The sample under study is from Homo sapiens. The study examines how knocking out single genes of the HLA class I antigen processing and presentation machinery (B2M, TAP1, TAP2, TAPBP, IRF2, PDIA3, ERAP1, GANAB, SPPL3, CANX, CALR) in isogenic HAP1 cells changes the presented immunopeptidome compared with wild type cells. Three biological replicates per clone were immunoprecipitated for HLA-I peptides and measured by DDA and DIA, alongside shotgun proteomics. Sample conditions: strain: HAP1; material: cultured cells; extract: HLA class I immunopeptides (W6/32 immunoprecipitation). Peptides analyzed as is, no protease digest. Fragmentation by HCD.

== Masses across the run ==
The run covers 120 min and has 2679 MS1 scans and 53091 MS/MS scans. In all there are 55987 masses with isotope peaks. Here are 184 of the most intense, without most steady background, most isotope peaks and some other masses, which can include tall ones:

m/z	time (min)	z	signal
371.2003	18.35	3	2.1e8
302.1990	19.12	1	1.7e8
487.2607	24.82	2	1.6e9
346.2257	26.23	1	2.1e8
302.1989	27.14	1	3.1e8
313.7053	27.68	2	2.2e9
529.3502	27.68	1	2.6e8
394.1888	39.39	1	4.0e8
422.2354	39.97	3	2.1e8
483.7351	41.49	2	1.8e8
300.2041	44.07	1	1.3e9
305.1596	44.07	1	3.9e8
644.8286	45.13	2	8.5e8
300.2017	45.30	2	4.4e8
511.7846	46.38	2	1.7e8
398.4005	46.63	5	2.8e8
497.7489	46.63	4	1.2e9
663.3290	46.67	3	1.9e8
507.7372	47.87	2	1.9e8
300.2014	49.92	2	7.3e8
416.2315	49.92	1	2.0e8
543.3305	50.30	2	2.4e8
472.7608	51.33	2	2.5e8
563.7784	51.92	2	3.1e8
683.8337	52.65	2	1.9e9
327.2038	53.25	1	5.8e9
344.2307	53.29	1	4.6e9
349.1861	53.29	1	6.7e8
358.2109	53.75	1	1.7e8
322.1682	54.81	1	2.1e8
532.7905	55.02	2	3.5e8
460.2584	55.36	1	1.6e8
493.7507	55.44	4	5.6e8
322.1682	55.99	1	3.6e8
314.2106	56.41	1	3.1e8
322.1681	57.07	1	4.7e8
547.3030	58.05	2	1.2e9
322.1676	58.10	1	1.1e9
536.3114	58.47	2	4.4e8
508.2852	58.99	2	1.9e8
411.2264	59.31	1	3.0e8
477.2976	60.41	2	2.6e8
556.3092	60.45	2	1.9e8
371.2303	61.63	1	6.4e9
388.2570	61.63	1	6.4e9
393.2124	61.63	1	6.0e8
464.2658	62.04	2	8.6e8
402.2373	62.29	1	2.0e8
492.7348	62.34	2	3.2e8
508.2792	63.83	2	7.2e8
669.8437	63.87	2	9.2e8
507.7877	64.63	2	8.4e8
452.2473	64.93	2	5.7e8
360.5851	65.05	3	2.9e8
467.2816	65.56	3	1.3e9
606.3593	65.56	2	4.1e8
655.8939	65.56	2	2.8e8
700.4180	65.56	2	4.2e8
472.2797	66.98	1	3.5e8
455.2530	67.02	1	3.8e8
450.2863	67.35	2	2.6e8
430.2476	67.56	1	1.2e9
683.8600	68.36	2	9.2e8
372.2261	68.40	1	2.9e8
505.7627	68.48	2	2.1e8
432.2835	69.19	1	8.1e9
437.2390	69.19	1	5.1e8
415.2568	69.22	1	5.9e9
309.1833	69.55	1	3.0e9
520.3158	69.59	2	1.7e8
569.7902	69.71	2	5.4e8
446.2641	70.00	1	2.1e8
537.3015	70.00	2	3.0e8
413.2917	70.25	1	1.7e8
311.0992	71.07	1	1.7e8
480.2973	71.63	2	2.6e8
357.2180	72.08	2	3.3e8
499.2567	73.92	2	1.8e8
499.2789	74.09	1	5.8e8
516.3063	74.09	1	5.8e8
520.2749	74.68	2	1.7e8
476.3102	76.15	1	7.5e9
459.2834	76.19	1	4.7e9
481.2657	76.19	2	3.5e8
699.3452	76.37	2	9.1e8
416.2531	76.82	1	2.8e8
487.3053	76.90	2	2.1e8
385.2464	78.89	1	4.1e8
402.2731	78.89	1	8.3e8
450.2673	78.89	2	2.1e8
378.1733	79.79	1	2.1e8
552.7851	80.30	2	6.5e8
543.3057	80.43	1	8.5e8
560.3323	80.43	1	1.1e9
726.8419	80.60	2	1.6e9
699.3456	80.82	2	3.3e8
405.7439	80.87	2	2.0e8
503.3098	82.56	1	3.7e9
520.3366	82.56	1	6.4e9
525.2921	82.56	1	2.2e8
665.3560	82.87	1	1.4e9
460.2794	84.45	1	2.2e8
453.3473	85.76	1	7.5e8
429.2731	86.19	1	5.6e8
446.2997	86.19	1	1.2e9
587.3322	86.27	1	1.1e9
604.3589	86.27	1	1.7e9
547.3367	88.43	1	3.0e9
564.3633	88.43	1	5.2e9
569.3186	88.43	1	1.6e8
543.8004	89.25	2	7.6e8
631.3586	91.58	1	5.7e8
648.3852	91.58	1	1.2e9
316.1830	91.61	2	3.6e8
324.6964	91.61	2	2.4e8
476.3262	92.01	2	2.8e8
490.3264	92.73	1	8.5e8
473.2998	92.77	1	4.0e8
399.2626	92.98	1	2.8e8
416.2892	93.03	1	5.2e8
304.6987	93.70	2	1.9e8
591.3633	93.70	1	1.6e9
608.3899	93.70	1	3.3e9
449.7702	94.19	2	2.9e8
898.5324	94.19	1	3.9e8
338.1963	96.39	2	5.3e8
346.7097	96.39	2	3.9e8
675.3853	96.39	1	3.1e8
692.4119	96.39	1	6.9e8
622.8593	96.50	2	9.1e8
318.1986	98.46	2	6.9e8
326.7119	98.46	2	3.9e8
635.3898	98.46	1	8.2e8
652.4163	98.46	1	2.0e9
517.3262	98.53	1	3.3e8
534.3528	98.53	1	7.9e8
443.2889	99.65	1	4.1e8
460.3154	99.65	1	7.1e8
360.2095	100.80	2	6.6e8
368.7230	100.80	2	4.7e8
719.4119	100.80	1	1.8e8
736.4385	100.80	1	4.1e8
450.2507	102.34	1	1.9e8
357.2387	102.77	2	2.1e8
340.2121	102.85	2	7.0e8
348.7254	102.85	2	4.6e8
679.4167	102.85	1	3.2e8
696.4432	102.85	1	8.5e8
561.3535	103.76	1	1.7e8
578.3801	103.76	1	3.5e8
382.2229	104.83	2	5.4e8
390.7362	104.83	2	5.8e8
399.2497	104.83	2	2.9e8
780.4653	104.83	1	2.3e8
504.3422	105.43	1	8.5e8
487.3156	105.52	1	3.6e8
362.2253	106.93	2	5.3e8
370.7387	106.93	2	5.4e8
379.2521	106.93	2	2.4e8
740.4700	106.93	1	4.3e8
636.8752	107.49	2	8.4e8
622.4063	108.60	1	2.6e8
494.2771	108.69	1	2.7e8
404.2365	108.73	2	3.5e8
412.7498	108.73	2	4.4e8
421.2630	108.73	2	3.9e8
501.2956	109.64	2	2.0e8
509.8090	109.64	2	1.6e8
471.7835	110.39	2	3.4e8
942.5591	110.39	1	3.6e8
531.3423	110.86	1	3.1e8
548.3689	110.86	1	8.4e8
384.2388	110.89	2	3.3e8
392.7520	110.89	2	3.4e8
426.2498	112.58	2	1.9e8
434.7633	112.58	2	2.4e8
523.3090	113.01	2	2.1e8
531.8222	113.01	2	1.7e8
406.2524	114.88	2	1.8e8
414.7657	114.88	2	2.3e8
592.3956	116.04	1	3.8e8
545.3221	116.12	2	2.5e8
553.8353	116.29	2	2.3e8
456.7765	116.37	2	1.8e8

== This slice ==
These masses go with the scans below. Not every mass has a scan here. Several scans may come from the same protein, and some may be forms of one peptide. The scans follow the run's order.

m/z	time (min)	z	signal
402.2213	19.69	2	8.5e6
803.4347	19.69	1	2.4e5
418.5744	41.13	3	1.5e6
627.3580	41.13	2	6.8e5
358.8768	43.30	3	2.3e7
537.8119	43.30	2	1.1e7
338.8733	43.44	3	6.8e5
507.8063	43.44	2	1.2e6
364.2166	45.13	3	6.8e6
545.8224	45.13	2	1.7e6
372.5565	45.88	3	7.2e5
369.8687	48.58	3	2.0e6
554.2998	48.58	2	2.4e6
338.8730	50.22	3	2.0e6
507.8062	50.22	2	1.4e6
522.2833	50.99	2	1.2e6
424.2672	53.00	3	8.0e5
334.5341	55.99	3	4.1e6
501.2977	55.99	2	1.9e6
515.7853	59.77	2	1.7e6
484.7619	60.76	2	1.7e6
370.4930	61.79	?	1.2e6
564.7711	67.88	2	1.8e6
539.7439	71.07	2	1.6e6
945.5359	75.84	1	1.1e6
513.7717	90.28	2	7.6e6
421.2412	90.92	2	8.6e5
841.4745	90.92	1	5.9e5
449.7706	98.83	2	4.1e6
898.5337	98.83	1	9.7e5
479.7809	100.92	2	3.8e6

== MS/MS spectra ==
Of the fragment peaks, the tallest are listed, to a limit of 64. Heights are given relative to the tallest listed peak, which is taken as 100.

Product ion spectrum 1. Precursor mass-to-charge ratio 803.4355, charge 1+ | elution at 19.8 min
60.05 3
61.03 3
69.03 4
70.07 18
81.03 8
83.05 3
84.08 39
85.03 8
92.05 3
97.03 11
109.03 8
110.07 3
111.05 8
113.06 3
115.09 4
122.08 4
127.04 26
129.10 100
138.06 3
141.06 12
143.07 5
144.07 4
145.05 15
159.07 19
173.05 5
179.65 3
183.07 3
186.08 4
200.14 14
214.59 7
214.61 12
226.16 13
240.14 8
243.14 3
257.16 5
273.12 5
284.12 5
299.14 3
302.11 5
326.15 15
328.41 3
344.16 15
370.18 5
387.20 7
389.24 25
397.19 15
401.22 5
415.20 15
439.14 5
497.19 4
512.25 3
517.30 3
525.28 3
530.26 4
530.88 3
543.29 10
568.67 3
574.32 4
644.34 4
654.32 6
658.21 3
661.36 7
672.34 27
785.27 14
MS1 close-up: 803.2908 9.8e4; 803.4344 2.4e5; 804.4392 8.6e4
Candidate sequences:
  AASGGAKEL (firm, 99%)
Source protein: Cytoplasmic dynein 1 heavy chain 1 (DYNC1H1, Q14204)
Marked peaks:
  84.08 immonium K-NH3
  672.34 b8
  389.24 y3
  415.20 b6
  344.16 b5
  326.15 b5-H2O
  397.19 b6-H2O
  543.29 b7
  387.20 a6
  661.36 y7
  654.32 b8-H2O
  273.12 int. ASGG
  257.16 int. GAK
  644.34 a8
  574.32 y6
  115.09 a2
  517.30 y5
  60.05 immonium S
  243.14 y2-H2O
  525.28 b7-H2O

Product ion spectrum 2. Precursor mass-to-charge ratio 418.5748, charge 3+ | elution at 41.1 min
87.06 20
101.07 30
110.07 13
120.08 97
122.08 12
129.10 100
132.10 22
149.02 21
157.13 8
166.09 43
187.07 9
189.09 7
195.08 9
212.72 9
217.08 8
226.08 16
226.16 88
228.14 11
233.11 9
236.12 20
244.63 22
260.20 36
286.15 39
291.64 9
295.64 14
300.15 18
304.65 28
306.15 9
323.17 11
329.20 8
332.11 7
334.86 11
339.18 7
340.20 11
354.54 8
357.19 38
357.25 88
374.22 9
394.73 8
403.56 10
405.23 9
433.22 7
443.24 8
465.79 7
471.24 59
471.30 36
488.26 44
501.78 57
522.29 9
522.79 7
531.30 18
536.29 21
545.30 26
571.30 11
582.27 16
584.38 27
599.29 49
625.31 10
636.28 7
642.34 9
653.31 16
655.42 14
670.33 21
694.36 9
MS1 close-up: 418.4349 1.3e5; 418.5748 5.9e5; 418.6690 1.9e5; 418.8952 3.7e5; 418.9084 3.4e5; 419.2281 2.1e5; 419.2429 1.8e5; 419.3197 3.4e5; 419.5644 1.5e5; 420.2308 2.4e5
Candidate sequences:
  REANQAINPKL (firm, 99%)
Source protein: Probable ATP-dependent RNA helicase DDX5 (DDX5, P17844)
Marked peaks:
  357.25 y3
  471.24 b4
  599.29 b5
  286.15 b2
  357.19 b3
  471.30 y4
  260.20 y2
  101.07 immonium Q
  584.38 y5
  132.10 y1
  670.33 b6
  236.12 b4²⁺
  87.06 immonium N
  300.15 b5²⁺
  582.27 b5-NH3
  653.31 b6-NH3
  655.42 y6
  571.30 a5
  340.20 int. NPK
  642.34 a6
  291.64 b5-NH3²⁺
  329.20 a3
  443.24 a4
  339.18 b3-H2O

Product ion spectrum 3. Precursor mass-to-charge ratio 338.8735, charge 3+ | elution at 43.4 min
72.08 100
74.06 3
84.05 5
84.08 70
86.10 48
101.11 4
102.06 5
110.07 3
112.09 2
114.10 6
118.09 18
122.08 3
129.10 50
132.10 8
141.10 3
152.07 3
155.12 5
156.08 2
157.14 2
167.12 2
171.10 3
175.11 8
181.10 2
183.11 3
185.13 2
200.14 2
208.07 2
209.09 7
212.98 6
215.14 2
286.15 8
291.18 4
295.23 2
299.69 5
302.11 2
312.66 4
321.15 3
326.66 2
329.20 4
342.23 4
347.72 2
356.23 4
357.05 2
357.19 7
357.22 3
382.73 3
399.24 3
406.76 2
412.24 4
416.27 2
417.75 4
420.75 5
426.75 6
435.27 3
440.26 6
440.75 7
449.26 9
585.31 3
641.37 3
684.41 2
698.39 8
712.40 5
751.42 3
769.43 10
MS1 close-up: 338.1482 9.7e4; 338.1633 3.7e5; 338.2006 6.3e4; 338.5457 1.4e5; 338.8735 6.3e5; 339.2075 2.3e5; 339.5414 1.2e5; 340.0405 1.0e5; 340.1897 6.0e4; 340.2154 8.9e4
Candidate sequences:
  KALERLEGV (firm, 99%)
Source protein: Cytoplasmic dynein 1 heavy chain 1 (DYNC1H1, Q14204)
Marked peaks:
  72.08 immonium V
  84.08 immonium K-NH3
  86.10 immonium L/I
  118.09 y1
  449.26 b8²⁺
  175.11 y2
  286.15 int. ER
  440.75 b8-NH3²⁺
  440.26 b8-H2O²⁺
  102.06 immonium E
  420.75 b7²⁺
  299.69 b5²⁺
  84.05 immonium E-H2O
  356.23 b6²⁺
  101.11 a1
  412.24 b7-NH3²⁺
  291.18 b5-NH3²⁺
  183.11 b2-NH3
  399.24 int. LER
  112.09 immonium R-NH3
  157.14 int. AL-CO
  200.14 b2
  185.13 int. AL
  347.72 b6-NH3²⁺

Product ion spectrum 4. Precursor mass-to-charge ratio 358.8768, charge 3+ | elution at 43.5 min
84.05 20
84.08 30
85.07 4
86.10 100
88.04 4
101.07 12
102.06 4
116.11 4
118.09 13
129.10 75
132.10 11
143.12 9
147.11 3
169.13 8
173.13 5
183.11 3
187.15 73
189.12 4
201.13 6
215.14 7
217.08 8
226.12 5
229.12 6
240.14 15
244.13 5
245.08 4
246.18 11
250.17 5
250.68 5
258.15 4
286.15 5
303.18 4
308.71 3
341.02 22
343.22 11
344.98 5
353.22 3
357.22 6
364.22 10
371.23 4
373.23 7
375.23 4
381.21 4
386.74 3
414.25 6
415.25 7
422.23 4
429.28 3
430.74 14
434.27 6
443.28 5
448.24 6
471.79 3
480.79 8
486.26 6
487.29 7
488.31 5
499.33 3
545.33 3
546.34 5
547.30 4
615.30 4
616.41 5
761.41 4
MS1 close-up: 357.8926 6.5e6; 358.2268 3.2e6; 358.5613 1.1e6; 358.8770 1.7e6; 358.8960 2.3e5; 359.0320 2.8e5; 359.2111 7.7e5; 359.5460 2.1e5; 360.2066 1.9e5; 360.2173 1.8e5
Candidate sequences:
  TLDEKIEKV (firm, 99%)
Source protein: Probable ATP-dependent RNA helicase DDX27 (DDX27, Q96GQ7)
Marked peaks:
  86.10 immonium L/I
  187.15 a2
  84.08 immonium K-NH3
  84.05 immonium E-H2O
  240.14 int. EK-H2O
  430.74 y7²⁺
  118.09 y1
  246.18 y2
  364.22 y6-H2O²⁺
  217.08 int. DE-CO
  373.23 y6²⁺
  215.14 b2
  487.29 y8²⁺
  357.22 y3-H2O
  229.12 int. LD
  486.26 int. LDEK
  201.13 int. LD-CO
  488.31 y4
  616.41 y5
  375.23 y3
  422.23 y7-NH3²⁺
  371.23 int. EKI
  245.08 int. DE
  258.15 int. EK
  88.04 immonium D
  102.06 immonium E
  308.71 y5²⁺
  353.22 int. EKI-H2O
  499.33 int. KIEK

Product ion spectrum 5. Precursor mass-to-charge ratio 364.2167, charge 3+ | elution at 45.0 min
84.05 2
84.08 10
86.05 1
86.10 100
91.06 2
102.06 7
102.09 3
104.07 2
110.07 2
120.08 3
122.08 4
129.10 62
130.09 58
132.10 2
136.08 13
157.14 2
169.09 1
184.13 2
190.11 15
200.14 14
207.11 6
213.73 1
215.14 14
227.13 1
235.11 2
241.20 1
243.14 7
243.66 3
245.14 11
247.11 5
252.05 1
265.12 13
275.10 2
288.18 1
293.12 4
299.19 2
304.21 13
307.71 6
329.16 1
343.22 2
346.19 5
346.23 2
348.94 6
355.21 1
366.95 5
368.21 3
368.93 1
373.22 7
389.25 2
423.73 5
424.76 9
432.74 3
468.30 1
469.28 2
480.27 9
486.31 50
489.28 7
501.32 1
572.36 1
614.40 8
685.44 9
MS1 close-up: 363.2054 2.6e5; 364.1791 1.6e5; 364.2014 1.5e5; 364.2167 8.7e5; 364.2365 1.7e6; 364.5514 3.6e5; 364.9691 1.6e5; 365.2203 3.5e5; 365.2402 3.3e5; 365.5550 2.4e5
Candidate sequences:
  IEYAKPTRL (firm, 99%)
Source protein: Heterogeneous nuclear ribonucleoprotein L (HNRNPL, P14866)
Marked peaks:
  86.10 immonium L/I
  486.31 y4
  215.14 a2
  200.14 int. AK
  265.12 int. EY-CO
  136.08 immonium Y
  84.08 immonium K-NH3
  424.76 y7²⁺
  685.44 y6
  480.27 b8²⁺
  614.40 y5
  489.28 y8²⁺
  102.06 immonium E
  243.14 b2
  207.11 int. YA-CO
  307.71 y5²⁺
  293.12 int. EY
  243.66 y4²⁺
  84.05 immonium E-H2O
  275.10 int. EY-H2O
  389.25 y3
  235.11 int. YA
  299.19 y5-NH3²⁺
  343.22 y6²⁺
  132.10 y1
  469.28 y4-NH3
  355.21 int. PTR
  468.30 y4-H2O

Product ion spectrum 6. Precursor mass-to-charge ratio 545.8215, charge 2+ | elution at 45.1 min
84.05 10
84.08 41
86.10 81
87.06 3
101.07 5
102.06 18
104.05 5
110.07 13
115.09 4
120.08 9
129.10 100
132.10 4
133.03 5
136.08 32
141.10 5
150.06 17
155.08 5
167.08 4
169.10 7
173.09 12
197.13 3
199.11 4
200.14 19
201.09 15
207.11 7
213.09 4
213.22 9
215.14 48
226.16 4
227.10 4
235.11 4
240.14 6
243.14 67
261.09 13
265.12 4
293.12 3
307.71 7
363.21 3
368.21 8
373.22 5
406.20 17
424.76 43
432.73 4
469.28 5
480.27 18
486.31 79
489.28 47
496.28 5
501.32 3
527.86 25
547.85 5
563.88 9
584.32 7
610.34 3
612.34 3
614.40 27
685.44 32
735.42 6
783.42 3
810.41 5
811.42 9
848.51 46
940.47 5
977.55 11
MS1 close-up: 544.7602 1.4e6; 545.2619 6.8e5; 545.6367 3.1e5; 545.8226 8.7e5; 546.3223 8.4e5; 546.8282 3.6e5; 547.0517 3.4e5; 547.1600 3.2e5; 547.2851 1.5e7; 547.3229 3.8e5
Same neutral mass as scan 5, in a different charge state and at about the same time. Recurring here: scan 5's b8²⁺, y1, y4, y5, y5²⁺, y6, y7²⁺ and y8²⁺.
Candidate sequences:
  IEYAKPTRL (firm, 99%)
Source protein: Heterogeneous nuclear ribonucleoprotein L (HNRNPL, P14866)
Marked peaks:
  86.10 immonium L/I
  486.31 y4
  243.14 b2
  215.14 a2
  489.28 y8²⁺
  848.51 y7
  424.76 y7²⁺
  84.08 immonium K-NH3
  685.44 y6
  136.08 immonium Y
  614.40 y5
  200.14 int. AK
  102.06 immonium E
  480.27 b8²⁺
  406.20 b3
  977.55 y8
  84.05 immonium E-H2O
  307.71 y5²⁺
  207.11 int. YA-CO
  469.28 y4-NH3
  235.11 int. YA
  265.12 int. EY-CO
  132.10 y1
  226.16 int. KP
  199.11 int. PT
  293.12 int. EY
  363.21 int. YAK

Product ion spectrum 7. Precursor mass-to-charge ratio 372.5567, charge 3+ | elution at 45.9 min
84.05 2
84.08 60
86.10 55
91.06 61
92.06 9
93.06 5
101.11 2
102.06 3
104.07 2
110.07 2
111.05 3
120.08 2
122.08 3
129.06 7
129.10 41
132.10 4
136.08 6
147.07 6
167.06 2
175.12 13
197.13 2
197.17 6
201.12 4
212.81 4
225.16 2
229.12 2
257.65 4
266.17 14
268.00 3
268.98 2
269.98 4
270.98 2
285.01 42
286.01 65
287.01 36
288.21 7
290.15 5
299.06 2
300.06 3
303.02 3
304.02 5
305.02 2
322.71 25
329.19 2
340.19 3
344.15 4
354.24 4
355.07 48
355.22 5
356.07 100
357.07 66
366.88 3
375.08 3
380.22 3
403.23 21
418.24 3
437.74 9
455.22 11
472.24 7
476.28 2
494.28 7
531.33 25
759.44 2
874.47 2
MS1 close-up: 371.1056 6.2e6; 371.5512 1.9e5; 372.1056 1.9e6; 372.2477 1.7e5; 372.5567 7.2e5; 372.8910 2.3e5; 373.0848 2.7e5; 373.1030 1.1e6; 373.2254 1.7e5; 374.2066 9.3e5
Candidate sequences:
  KLDDIKDRI (firm, 99%)
Source protein: Serine/threonine-protein kinase N2 (PKN2, Q16513)
Marked peaks:
  84.08 immonium K-NH3
  86.10 immonium L/I
  531.33 y4
  322.71 y5²⁺
  403.23 y3
  266.17 y4²⁺
  455.22 b4-NH3
  437.74 y7²⁺
  472.24 b4
  494.28 y8²⁺
  288.21 y2
  257.65 y4-NH3²⁺
  344.15 int. LDD
  132.10 y1
  380.22 y6²⁺
  340.19 b3-NH3
  366.88 parent-NH3³⁺
  225.16 b2-NH3
  874.47 y7
  759.44 y6
  101.11 a1

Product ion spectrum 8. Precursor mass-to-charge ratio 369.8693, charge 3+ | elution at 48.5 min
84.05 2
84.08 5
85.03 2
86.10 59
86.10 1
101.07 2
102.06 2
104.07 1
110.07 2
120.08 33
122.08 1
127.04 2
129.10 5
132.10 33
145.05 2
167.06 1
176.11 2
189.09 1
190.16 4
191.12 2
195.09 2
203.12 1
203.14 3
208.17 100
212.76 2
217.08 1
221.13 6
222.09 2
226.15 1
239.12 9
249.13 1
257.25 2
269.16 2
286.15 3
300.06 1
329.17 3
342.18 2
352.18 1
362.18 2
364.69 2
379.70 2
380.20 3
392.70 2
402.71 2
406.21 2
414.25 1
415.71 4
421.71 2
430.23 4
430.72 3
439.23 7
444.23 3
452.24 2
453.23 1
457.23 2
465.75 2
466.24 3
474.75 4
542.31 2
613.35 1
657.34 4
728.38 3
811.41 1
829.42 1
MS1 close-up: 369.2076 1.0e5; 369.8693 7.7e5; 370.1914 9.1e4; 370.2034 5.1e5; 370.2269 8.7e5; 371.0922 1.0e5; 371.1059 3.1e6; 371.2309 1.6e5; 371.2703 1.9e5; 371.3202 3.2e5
Candidate sequences:
  REKQDTFAL (firm, 99%)
Source protein: 3-ketoacyl-CoA thiolase, peroxisomal (ACAA1, P09110)
Marked peaks:
  86.10 immonium L/I
  132.10 y1
  120.08 immonium F
  84.08 immonium K-NH3
  657.34 b5
  444.23 b7-H2O²⁺
  286.15 b2
  203.14 y2
  329.17 b5²⁺
  84.05 immonium E-H2O
  379.70 b6²⁺
  102.06 immonium E
  101.07 immonium Q
  542.31 b4
  414.25 b3
  453.23 b7²⁺

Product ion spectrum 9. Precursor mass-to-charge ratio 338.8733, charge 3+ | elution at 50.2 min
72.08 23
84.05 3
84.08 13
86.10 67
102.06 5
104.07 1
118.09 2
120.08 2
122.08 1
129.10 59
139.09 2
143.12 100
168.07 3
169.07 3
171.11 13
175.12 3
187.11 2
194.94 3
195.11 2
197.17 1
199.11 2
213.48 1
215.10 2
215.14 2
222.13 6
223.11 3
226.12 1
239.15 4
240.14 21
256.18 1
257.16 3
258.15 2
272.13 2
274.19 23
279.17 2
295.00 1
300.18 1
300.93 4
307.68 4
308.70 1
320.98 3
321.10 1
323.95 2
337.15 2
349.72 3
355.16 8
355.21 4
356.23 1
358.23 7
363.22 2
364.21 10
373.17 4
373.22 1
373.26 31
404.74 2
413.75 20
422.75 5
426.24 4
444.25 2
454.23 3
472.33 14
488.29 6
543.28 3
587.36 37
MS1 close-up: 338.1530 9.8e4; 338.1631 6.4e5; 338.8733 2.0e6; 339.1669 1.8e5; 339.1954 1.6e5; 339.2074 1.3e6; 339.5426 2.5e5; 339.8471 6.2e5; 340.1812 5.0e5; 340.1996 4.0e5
Candidate sequences:
  GLEKDVVRV (firm, 99%)
Source protein: POU domain, class 5, transcription factor 1 (POU5F1, Q01860) (or a close relative)
Marked peaks:
  143.12 a2
  86.10 immonium L/I
  587.36 y5
  373.26 y3
  274.19 y2
  72.08 immonium V
  240.14 int. EK-H2O
  413.75 y7-H2O²⁺
  472.33 y4
  171.11 b2
  84.08 immonium K-NH3
  355.16 int. EKD-H2O
  358.23 y6²⁺
  102.06 immonium E
  422.75 y7²⁺
  239.15 y6³⁺
  373.17 int. EKD
  543.28 b5
  257.16 y2-NH3
  349.72 y6-NH3²⁺
  84.05 immonium E-H2O
  187.11 int. DV-CO
  118.09 y1
  215.10 int. DV
  258.15 int. EK
  356.23 y3-NH3
  256.18 y2-H2O

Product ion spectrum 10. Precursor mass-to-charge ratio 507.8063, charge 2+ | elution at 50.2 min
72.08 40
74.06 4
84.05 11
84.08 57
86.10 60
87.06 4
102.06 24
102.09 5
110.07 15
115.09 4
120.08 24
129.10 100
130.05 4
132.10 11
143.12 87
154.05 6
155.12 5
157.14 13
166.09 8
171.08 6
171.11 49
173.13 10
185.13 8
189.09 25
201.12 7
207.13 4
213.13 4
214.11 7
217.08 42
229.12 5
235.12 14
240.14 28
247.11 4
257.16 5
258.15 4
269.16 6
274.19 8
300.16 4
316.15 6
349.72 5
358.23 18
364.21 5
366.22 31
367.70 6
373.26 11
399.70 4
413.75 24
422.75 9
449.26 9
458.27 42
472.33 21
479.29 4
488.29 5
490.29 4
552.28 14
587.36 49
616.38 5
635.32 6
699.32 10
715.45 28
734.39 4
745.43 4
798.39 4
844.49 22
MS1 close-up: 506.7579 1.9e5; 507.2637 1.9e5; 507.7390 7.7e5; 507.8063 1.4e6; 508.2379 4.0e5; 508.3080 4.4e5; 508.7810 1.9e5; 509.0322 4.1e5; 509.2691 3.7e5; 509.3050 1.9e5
The same neutral mass as scan 9, in a different charge state and at about the same time. The peaks in common include scan 9's b2, y2, y3, y4, y5, y6²⁺ and y7²⁺.
Candidate sequences:
  GLEKDVVRV (firm, 99%)
Source protein: POU domain, class 5, transcription factor 1 (POU5F1, Q01860) (or a close relative)
Marked peaks:
  143.12 a2
  86.10 immonium L/I
  84.08 immonium K-NH3
  171.11 b2
  587.36 y5
  72.08 immonium V
  240.14 int. EK-H2O
  715.45 y6
  102.06 immonium E
  413.75 y7-H2O²⁺
  844.49 y7
  472.33 y4
  358.23 y6²⁺
  373.26 y3
  84.05 immonium E-H2O
  422.75 y7²⁺
  449.26 b8²⁺
  274.19 y2
  349.72 y6-NH3²⁺
  257.16 y2-NH3
  258.15 int. EK
  479.29 y8²⁺
  300.16 b3
Probably co-isolated: SEVM[Oxidation]GEPHL/2 at m/z 507.74, with y1 132.10, b2 217.08, y2 269.16, b3 316.15, y3 366.22, y5 552.28, y6 699.32, y7 798.39

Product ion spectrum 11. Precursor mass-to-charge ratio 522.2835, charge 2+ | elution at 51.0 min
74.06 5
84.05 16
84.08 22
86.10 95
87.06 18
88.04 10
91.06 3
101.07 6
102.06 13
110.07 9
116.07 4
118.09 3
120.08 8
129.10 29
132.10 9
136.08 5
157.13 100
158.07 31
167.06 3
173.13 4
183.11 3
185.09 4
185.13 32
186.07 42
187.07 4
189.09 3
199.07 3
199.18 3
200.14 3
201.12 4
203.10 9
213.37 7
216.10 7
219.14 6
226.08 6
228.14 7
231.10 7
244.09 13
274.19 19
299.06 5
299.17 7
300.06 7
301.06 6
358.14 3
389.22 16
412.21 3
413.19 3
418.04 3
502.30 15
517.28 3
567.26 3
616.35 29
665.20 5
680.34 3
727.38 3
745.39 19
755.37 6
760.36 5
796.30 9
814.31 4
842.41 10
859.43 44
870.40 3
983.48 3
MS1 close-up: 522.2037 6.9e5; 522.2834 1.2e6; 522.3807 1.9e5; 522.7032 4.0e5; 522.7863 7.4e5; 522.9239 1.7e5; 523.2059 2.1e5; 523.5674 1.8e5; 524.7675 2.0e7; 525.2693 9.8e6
Candidate sequences:
  ALNENIDRV (firm, 99%)
Source protein: Pantothenate kinase 1 (PANK1, Q8TE04)
Marked peaks:
  157.13 a2
  86.10 immonium L/I
  859.43 y7
  185.13 b2
  616.35 y5
  745.39 y6
  274.19 y2
  87.06 immonium N
  84.05 immonium E-H2O
  389.22 y3
  502.30 y4
  244.09 int. NE
  102.06 immonium E
  88.04 immonium D
  842.41 y7-NH3
  228.14 int. LN
  216.10 int. NE-CO
  299.17 b3
  226.08 int. NE-H2O
  727.38 y6-H2O
  358.14 int. NEN
  200.14 int. LN-CO
  118.09 y1

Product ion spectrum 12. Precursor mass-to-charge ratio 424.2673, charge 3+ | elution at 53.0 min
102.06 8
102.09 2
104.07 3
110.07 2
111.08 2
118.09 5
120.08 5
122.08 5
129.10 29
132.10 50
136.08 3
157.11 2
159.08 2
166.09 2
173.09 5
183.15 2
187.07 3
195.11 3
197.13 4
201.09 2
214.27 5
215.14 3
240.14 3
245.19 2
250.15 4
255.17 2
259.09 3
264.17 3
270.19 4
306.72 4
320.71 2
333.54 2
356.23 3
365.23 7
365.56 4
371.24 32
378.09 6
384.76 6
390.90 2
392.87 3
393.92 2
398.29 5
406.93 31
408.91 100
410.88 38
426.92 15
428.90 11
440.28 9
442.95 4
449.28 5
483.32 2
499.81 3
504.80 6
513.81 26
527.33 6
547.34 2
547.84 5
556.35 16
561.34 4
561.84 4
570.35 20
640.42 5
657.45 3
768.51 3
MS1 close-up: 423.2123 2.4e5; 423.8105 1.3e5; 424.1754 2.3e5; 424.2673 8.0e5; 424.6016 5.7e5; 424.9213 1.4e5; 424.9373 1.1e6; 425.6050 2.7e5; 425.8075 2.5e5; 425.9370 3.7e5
Candidate sequences:
  RLKEIKEELL (firm, 99%)
Source protein: Probable ATP-dependent RNA helicase DDX56 (DDX56, Q9NY93)
Marked peaks:
  132.10 y1
  371.24 int. LKE
  513.81 b8²⁺
  570.35 b9²⁺
  440.28 b7-H2O²⁺
  102.06 immonium E
  504.80 b8-H2O²⁺
  527.33 b4
  384.76 b6²⁺
  449.28 b7²⁺
  398.29 b3
  640.42 b5
  561.84 b9-H2O²⁺ M+1
  561.34 b9-H2O²⁺
  270.19 b2
  768.51 b6
  264.17 b4²⁺
  255.17 b4-H2O²⁺
  245.19 y2
  320.71 b5²⁺

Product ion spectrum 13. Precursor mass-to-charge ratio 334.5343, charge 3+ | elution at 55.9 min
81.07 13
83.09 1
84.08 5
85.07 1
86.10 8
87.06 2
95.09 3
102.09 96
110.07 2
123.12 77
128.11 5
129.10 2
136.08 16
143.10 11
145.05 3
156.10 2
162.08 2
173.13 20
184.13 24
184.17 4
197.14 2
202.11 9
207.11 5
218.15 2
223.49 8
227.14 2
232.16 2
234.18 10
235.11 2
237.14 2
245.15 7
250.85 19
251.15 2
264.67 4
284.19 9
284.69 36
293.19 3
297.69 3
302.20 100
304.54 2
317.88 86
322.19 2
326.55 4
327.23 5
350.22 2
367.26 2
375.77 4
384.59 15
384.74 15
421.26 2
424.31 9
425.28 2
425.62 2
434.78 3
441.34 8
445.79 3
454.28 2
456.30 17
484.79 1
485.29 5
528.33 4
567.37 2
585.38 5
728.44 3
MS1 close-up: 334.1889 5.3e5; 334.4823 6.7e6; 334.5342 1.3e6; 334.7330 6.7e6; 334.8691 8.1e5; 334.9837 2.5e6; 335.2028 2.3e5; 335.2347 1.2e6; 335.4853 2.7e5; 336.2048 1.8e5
Candidate sequences:
  SLYALHVKA (fair, 70%)
  something unlisted (speculative, 30%)
Source protein: Vitamin K epoxide reductase complex subunit 1 (VKORC1, Q9BQB6), if the peptide is right
Marked peaks:
  173.13 a2
  136.08 immonium Y
  284.19 y5²⁺
  86.10 immonium L/I
  84.08 immonium K-NH3
  567.37 y5
  454.28 y4
  110.07 immonium H
  218.15 y2

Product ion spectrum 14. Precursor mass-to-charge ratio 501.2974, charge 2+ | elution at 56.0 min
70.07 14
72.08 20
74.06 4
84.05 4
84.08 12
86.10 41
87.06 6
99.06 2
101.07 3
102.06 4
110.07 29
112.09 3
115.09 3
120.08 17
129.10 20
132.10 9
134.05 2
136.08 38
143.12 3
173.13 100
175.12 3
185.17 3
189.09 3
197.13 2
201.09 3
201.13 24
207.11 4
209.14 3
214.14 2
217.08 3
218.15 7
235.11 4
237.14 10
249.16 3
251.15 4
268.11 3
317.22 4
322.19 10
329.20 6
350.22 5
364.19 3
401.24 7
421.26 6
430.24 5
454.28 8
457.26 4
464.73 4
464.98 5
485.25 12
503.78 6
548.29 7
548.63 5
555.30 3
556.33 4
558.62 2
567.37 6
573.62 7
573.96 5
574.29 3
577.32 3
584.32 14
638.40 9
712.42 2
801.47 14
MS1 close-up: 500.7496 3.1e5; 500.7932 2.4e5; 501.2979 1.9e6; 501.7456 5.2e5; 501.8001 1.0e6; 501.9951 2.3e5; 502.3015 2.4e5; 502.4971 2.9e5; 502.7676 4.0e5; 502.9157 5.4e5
Candidate sequences:
  SLYALHVKA (firm, 99%)
Source protein: Vitamin K epoxide reductase complex subunit 1 (VKORC1, Q9BQB6)
Marked peaks:
  173.13 a2
  86.10 immonium L/I
  136.08 immonium Y
  110.07 immonium H
  201.13 b2
  72.08 immonium V
  801.47 y7
  485.25 int. YALH
  84.08 immonium K-NH3
  322.19 int. ALH
  237.14 int. HV
  638.40 y6
  454.28 y4
  218.15 y2
  401.24 y7²⁺
  421.26 int. ALHV
  567.37 y5
  350.22 int. LHV
  317.22 y3
  235.11 int. YA
  251.15 int. LH
  207.11 int. YA-CO
  364.19 b3
  209.14 int. HV-CO

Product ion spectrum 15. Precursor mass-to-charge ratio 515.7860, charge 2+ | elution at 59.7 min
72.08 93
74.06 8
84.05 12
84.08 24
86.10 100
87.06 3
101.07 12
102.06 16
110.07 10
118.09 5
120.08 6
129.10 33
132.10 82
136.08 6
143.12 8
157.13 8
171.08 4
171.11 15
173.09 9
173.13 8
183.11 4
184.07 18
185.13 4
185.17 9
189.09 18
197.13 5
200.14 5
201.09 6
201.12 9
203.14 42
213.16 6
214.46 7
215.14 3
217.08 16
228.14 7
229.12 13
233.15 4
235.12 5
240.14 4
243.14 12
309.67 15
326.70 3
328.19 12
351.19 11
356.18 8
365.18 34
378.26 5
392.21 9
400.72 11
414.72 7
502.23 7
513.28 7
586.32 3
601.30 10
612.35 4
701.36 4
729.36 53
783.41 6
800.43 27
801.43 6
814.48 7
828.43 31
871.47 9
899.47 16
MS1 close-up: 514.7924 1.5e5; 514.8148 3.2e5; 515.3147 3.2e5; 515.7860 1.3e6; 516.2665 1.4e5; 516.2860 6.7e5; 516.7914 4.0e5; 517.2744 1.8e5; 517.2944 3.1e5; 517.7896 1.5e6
Candidate sequences:
  SEERVQVAL (firm, 99%)
Source protein: Cytoplasmic dynein 1 heavy chain 1 (DYNC1H1, Q14204)
Marked peaks:
  86.10 immonium L/I
  72.08 immonium V
  132.10 y1
  729.36 b6
  203.14 y2
  365.18 b6²⁺
  828.43 b7
  800.43 a7
  189.09 a2
  217.08 b2
  899.47 b8
  102.06 immonium E
  171.11 int. VA
  101.07 immonium Q
  84.05 immonium E-H2O
  601.30 b5
  871.47 a8
  356.18 b6-H2O²⁺
  143.12 int. VA-CO
  414.72 b7²⁺
  513.28 int. ERVQ
  228.14 int. VQ
  502.23 b4
  814.48 y7
  801.43 a7 M+1
  200.14 int. VQ-CO
  701.36 a6
  185.13 y2-H2O

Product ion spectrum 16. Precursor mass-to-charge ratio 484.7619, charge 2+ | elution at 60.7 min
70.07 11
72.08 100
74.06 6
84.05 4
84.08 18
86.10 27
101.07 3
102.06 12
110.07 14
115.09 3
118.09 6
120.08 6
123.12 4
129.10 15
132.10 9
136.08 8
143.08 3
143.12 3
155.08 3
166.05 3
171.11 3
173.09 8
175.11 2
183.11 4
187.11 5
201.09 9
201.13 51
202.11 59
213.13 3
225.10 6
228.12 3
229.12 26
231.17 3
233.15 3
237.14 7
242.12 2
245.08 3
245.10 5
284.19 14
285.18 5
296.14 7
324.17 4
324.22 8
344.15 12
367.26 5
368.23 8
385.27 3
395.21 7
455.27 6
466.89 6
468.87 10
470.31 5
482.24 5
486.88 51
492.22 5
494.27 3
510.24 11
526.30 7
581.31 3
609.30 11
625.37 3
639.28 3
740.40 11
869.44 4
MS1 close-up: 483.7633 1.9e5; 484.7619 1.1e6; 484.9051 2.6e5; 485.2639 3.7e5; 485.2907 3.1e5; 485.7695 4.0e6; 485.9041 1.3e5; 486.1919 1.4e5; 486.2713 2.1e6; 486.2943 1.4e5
Candidate sequences:
  VEDVASHVL (firm, 99%)
Source protein: Protein MMS22-like (MMS22L, Q6ZRQ5)
Marked peaks:
  72.08 immonium V
  201.13 a2
  86.10 immonium L/I
  229.12 b2
  110.07 immonium H
  102.06 immonium E
  344.15 b3
  740.40 y7
  132.10 y1
  368.23 y3
  395.21 int. VASH
  526.30 y5
  237.14 int. HV
  296.14 int. ASH
  225.10 int. SH
  455.27 y4
  84.05 immonium E-H2O
  869.44 y8
  324.17 int. SHV
  143.12 int. VA-CO
  245.08 int. ED
  171.11 int. VA
  231.17 y2
  625.37 y6

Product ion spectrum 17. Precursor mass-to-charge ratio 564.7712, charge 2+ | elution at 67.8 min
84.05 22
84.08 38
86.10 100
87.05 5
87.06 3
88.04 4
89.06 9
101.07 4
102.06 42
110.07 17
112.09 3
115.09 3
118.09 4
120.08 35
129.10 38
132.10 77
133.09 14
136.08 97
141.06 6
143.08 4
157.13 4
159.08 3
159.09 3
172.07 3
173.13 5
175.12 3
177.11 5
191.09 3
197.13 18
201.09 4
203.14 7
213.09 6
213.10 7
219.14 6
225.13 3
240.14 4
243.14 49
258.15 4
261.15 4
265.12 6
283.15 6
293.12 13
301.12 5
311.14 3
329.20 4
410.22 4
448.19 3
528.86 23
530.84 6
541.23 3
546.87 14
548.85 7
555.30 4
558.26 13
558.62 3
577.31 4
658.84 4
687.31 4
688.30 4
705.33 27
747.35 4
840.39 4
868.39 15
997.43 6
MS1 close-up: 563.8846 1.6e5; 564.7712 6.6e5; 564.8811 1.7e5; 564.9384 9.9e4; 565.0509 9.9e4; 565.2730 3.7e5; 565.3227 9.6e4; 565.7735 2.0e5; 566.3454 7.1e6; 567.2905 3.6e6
Candidate sequences:
  KENGEFYEL (firm, 99%)
Source protein: Single-minded homolog 2 (SIM2, Q14190)
Marked peaks:
  86.10 immonium L/I
  136.08 immonium Y
  132.10 y1
  243.14 y2-H2O
  102.06 immonium E
  84.08 immonium K-NH3
  120.08 immonium F
  705.33 b6
  84.05 immonium E-H2O
  868.39 b7
  293.12 int. YE
  558.26 b5
  283.15 int. FY-CO
  997.43 b8
  265.12 int. YE-CO
  301.12 int. ENG
  688.30 b6-NH3
  840.39 a7
  240.14 b2-H2O
  687.31 b6-H2O
  258.15 b2
  261.15 y2
  311.14 int. FY
  541.23 b5-NH3
  87.06 immonium N
  448.19 int. NGEF
  172.07 int. NG

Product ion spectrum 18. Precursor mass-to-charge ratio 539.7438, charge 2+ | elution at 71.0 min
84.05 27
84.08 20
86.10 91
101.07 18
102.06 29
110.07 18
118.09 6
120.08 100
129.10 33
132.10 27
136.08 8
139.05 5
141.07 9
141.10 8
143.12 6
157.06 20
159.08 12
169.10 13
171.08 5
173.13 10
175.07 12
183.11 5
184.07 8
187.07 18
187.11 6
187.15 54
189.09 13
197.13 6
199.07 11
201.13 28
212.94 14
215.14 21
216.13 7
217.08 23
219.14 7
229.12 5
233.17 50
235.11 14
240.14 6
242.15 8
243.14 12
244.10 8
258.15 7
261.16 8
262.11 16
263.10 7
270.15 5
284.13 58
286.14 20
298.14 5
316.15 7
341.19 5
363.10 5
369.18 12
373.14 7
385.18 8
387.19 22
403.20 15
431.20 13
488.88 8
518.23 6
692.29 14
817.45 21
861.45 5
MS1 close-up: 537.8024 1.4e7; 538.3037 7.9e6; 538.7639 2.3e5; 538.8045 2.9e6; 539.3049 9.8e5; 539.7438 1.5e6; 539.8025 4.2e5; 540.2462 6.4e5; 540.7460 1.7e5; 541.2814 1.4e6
Candidate sequences: not identified

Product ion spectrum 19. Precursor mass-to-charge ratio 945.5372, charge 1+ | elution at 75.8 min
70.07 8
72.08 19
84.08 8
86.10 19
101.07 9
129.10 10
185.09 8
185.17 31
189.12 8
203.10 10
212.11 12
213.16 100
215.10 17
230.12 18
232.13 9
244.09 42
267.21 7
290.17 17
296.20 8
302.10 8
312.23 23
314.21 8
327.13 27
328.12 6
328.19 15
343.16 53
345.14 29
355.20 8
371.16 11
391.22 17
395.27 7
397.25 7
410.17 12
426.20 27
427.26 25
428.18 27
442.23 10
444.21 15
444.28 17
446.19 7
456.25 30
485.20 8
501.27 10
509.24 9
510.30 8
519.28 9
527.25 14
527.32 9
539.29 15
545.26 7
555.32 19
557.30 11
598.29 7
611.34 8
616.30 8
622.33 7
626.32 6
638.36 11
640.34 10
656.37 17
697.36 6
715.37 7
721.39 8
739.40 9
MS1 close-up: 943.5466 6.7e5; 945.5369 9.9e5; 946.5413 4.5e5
Candidate sequences:
  VLVDQTTGL (firm, 99%)
Source protein: ELAV-like protein 1 (ELAVL1, Q15717)
Marked peaks:
  213.16 b2
  343.16 int. VDQ
  185.17 a2
  456.25 int. LVDQ
  345.14 int. DQT
  327.13 int. DQT-H2O
  427.26 b4
  312.23 b3
  86.10 immonium L/I
  555.32 b5
  72.08 immonium V
  656.37 b6
  391.22 y4
  290.17 y3
  444.21 int. VDQT
  328.19 int. LVD
  638.36 b6-H2O
  501.27 y5-H2O
  527.32 a5
  101.07 immonium Q
  519.28 y5
  739.40 b7-H2O
  189.12 y2
  616.30 y6-H2O
  446.19 int. DQTT
  715.37 y7-H2O

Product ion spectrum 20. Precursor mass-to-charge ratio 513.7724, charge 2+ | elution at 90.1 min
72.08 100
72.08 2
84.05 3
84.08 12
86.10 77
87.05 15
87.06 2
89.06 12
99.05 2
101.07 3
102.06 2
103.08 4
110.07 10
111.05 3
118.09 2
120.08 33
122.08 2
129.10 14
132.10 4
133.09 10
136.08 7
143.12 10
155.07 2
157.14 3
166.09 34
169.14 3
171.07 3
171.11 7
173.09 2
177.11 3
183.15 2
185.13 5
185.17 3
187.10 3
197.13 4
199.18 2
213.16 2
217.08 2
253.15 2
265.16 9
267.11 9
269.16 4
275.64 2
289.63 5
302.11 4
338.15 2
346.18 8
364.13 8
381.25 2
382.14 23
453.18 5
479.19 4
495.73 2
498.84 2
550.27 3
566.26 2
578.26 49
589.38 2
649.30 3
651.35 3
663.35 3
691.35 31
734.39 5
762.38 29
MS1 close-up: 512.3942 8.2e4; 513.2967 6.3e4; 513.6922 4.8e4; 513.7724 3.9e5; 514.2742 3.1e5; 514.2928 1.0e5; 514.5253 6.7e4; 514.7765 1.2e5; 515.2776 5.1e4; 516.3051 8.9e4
Candidate sequences:
  HEDPVIAVF (firm, 99%)
Source protein: GATOR1 complex protein NPRL3 (NPRL3, Q12980)
Marked peaks:
  72.08 immonium V
  86.10 immonium L/I
  578.26 b5
  166.09 y1
  120.08 immonium F
  691.35 b6
  762.38 b7
  382.14 b3
  110.07 immonium H
  143.12 int. AV-CO
  265.16 y2
  267.11 b2
  346.18 b6²⁺
  364.13 b3-H2O
  171.11 int. AV
  734.39 a7
  185.13 int. IA
  289.63 b5²⁺
  479.19 b4
  197.13 int. PV
  157.14 int. IA-CO
  84.05 immonium E-H2O
  185.17 int. VI-CO
  550.27 a5
  663.35 a6
  169.14 int. PV-CO
  213.16 int. VI
  102.06 immonium E
  381.25 int. PVIA

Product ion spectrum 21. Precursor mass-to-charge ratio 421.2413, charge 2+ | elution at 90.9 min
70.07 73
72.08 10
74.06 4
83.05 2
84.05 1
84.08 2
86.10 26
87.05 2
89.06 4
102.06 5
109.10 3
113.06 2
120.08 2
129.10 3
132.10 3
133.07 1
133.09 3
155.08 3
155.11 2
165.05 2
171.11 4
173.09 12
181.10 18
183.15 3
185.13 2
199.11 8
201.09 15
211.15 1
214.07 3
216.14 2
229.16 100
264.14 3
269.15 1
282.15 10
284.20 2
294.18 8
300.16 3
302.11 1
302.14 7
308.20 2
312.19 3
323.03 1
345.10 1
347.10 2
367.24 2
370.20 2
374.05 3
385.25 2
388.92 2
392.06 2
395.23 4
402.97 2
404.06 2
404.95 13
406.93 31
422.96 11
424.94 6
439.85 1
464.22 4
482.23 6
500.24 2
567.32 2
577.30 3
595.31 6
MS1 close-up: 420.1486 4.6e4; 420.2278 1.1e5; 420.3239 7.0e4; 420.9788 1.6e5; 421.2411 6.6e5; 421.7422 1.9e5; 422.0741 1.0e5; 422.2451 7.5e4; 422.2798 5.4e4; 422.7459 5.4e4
Candidate sequences:
  AETPTIPL (firm, 99%)
Source protein: MICOS complex subunit MIC60 (IMMT, Q16891)
Marked peaks:
  229.16 y2
  70.07 immonium P
  86.10 immonium L/I
  181.10 int. TP-H2O
  201.09 b2
  173.09 a2
  282.15 int. TPT-H2O
  294.18 int. PTI-H2O
  199.11 int. TP
  302.14 b3
  595.31 b6-H2O
  482.23 b5-H2O
  102.06 immonium E
  74.06 immonium T
  171.11 int. TP-CO
  300.16 int. TPT
  312.19 int. PTI
  132.10 y1
  500.24 b5
  84.05 immonium E-H2O
  211.15 y2-H2O

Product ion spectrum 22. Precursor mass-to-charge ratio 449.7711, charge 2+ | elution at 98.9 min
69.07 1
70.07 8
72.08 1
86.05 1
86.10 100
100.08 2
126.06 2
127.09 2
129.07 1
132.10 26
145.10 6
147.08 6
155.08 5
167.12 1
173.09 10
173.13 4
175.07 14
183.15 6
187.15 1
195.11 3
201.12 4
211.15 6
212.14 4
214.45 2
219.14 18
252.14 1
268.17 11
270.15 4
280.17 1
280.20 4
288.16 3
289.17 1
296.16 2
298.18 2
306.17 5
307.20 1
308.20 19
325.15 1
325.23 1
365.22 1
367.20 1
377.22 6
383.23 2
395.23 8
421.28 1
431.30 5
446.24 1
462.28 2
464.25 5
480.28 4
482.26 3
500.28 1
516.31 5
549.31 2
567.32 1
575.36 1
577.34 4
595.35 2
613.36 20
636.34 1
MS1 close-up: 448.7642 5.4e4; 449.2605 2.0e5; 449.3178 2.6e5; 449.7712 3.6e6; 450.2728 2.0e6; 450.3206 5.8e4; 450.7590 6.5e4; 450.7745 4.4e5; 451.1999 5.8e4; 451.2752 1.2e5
Candidate sequences:
  ATIPPISSL (firm, 99%)
Source protein: Protein MMS22-like (MMS22L, Q6ZRQ5)
Marked peaks:
  86.10 immonium L/I
  132.10 y1
  613.36 y6
  308.20 int. IPP
  219.14 y2
  175.07 int. SS
  268.17 b3-H2O
  173.09 b2
  395.23 int. PPIS
  70.07 immonium P
  145.10 a2
  183.15 int. IP-CO
  211.15 int. IP
  147.08 int. SS-CO
  516.31 y5
  306.17 y3
  155.08 b2-H2O
  480.28 b5
  201.12 y2-H2O
  195.11 int. PP
  482.26 int. PPISS
  288.16 y3-H2O
  298.18 int. PIS
  595.35 y6-H2O
  383.23 b4
  462.28 b5-H2O
  280.17 int. PIS-H2O
  421.28 int. IPPI
  365.22 b4-H2O
  167.12 int. PP-CO
  575.36 b6-H2O

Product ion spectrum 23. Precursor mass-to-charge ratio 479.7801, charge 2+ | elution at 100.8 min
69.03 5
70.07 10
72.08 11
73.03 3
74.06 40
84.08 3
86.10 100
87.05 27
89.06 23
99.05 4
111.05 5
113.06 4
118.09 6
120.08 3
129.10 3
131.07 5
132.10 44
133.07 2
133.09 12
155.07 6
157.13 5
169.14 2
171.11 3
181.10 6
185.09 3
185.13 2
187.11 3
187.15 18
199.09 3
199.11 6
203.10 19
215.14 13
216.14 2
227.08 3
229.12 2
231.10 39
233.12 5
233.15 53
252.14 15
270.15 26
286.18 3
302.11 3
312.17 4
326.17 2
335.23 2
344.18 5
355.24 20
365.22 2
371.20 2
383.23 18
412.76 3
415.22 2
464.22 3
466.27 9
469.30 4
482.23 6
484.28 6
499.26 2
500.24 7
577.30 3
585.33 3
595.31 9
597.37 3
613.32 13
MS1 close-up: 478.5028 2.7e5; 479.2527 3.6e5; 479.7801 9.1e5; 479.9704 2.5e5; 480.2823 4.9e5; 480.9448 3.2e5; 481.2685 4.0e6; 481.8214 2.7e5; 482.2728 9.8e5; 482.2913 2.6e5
Candidate sequences: unknown

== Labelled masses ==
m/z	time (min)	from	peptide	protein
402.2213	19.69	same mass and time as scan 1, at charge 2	AASGGAKEL	DYNC1H1
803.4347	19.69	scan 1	AASGGAKEL	DYNC1H1
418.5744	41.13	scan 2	REANQAINPKL	DDX5
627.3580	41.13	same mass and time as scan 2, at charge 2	REANQAINPKL	DDX5
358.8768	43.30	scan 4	TLDEKIEKV	DDX27
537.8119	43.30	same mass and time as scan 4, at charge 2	TLDEKIEKV	DDX27
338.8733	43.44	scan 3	KALERLEGV	DYNC1H1
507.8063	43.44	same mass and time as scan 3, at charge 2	KALERLEGV	DYNC1H1
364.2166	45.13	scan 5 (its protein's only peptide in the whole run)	IEYAKPTRL	HNRNPL (rests on one peptide)
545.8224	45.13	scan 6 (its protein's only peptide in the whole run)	IEYAKPTRL	HNRNPL (rests on one peptide)
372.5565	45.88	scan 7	KLDDIKDRI	PKN2
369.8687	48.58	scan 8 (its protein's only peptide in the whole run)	REKQDTFAL	ACAA1 (rests on one peptide)
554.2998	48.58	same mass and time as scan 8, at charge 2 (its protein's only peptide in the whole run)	REKQDTFAL	ACAA1 (rests on one peptide)
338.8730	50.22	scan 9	GLEKDVVRV	POU5F1 (or a close relative)
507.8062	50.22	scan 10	GLEKDVVRV	POU5F1 (or a close relative)
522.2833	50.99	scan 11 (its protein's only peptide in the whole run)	ALNENIDRV	PANK1 (rests on one peptide)
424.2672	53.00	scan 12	RLKEIKEELL	DDX56
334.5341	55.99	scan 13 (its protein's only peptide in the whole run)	SLYALHVKA (uncertain)	VKORC1, if the peptide is right (rests on one peptide)
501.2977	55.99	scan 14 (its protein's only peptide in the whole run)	SLYALHVKA	VKORC1 (rests on one peptide)
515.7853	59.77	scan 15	SEERVQVAL	DYNC1H1
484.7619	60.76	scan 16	VEDVASHVL	MMS22L
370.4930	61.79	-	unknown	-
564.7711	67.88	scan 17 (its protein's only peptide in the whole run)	KENGEFYEL	SIM2 (rests on one peptide)
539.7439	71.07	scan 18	unknown	-
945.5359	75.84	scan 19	VLVDQTTGL	ELAVL1
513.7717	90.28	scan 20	HEDPVIAVF	NPRL3
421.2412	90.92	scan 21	AETPTIPL	IMMT
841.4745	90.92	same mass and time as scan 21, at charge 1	AETPTIPL	IMMT
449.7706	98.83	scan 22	ATIPPISSL	MMS22L
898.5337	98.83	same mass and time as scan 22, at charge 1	ATIPPISSL	MMS22L
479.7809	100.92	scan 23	unknown	-

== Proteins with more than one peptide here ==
- Scans 1, 3 and 15: 3 peptides of Cytoplasmic dynein 1 heavy chain 1 (DYNC1H1, Q14204). These scans cover residues 1315-1323, 2239-2247 and 4496-4504 of its 4646 residues.
- Scans 16 and 22: 2 peptides of Protein MMS22-like (MMS22L, Q6ZRQ5). These scans cover residues 544-552 and 1057-1065 of its 1243 residues.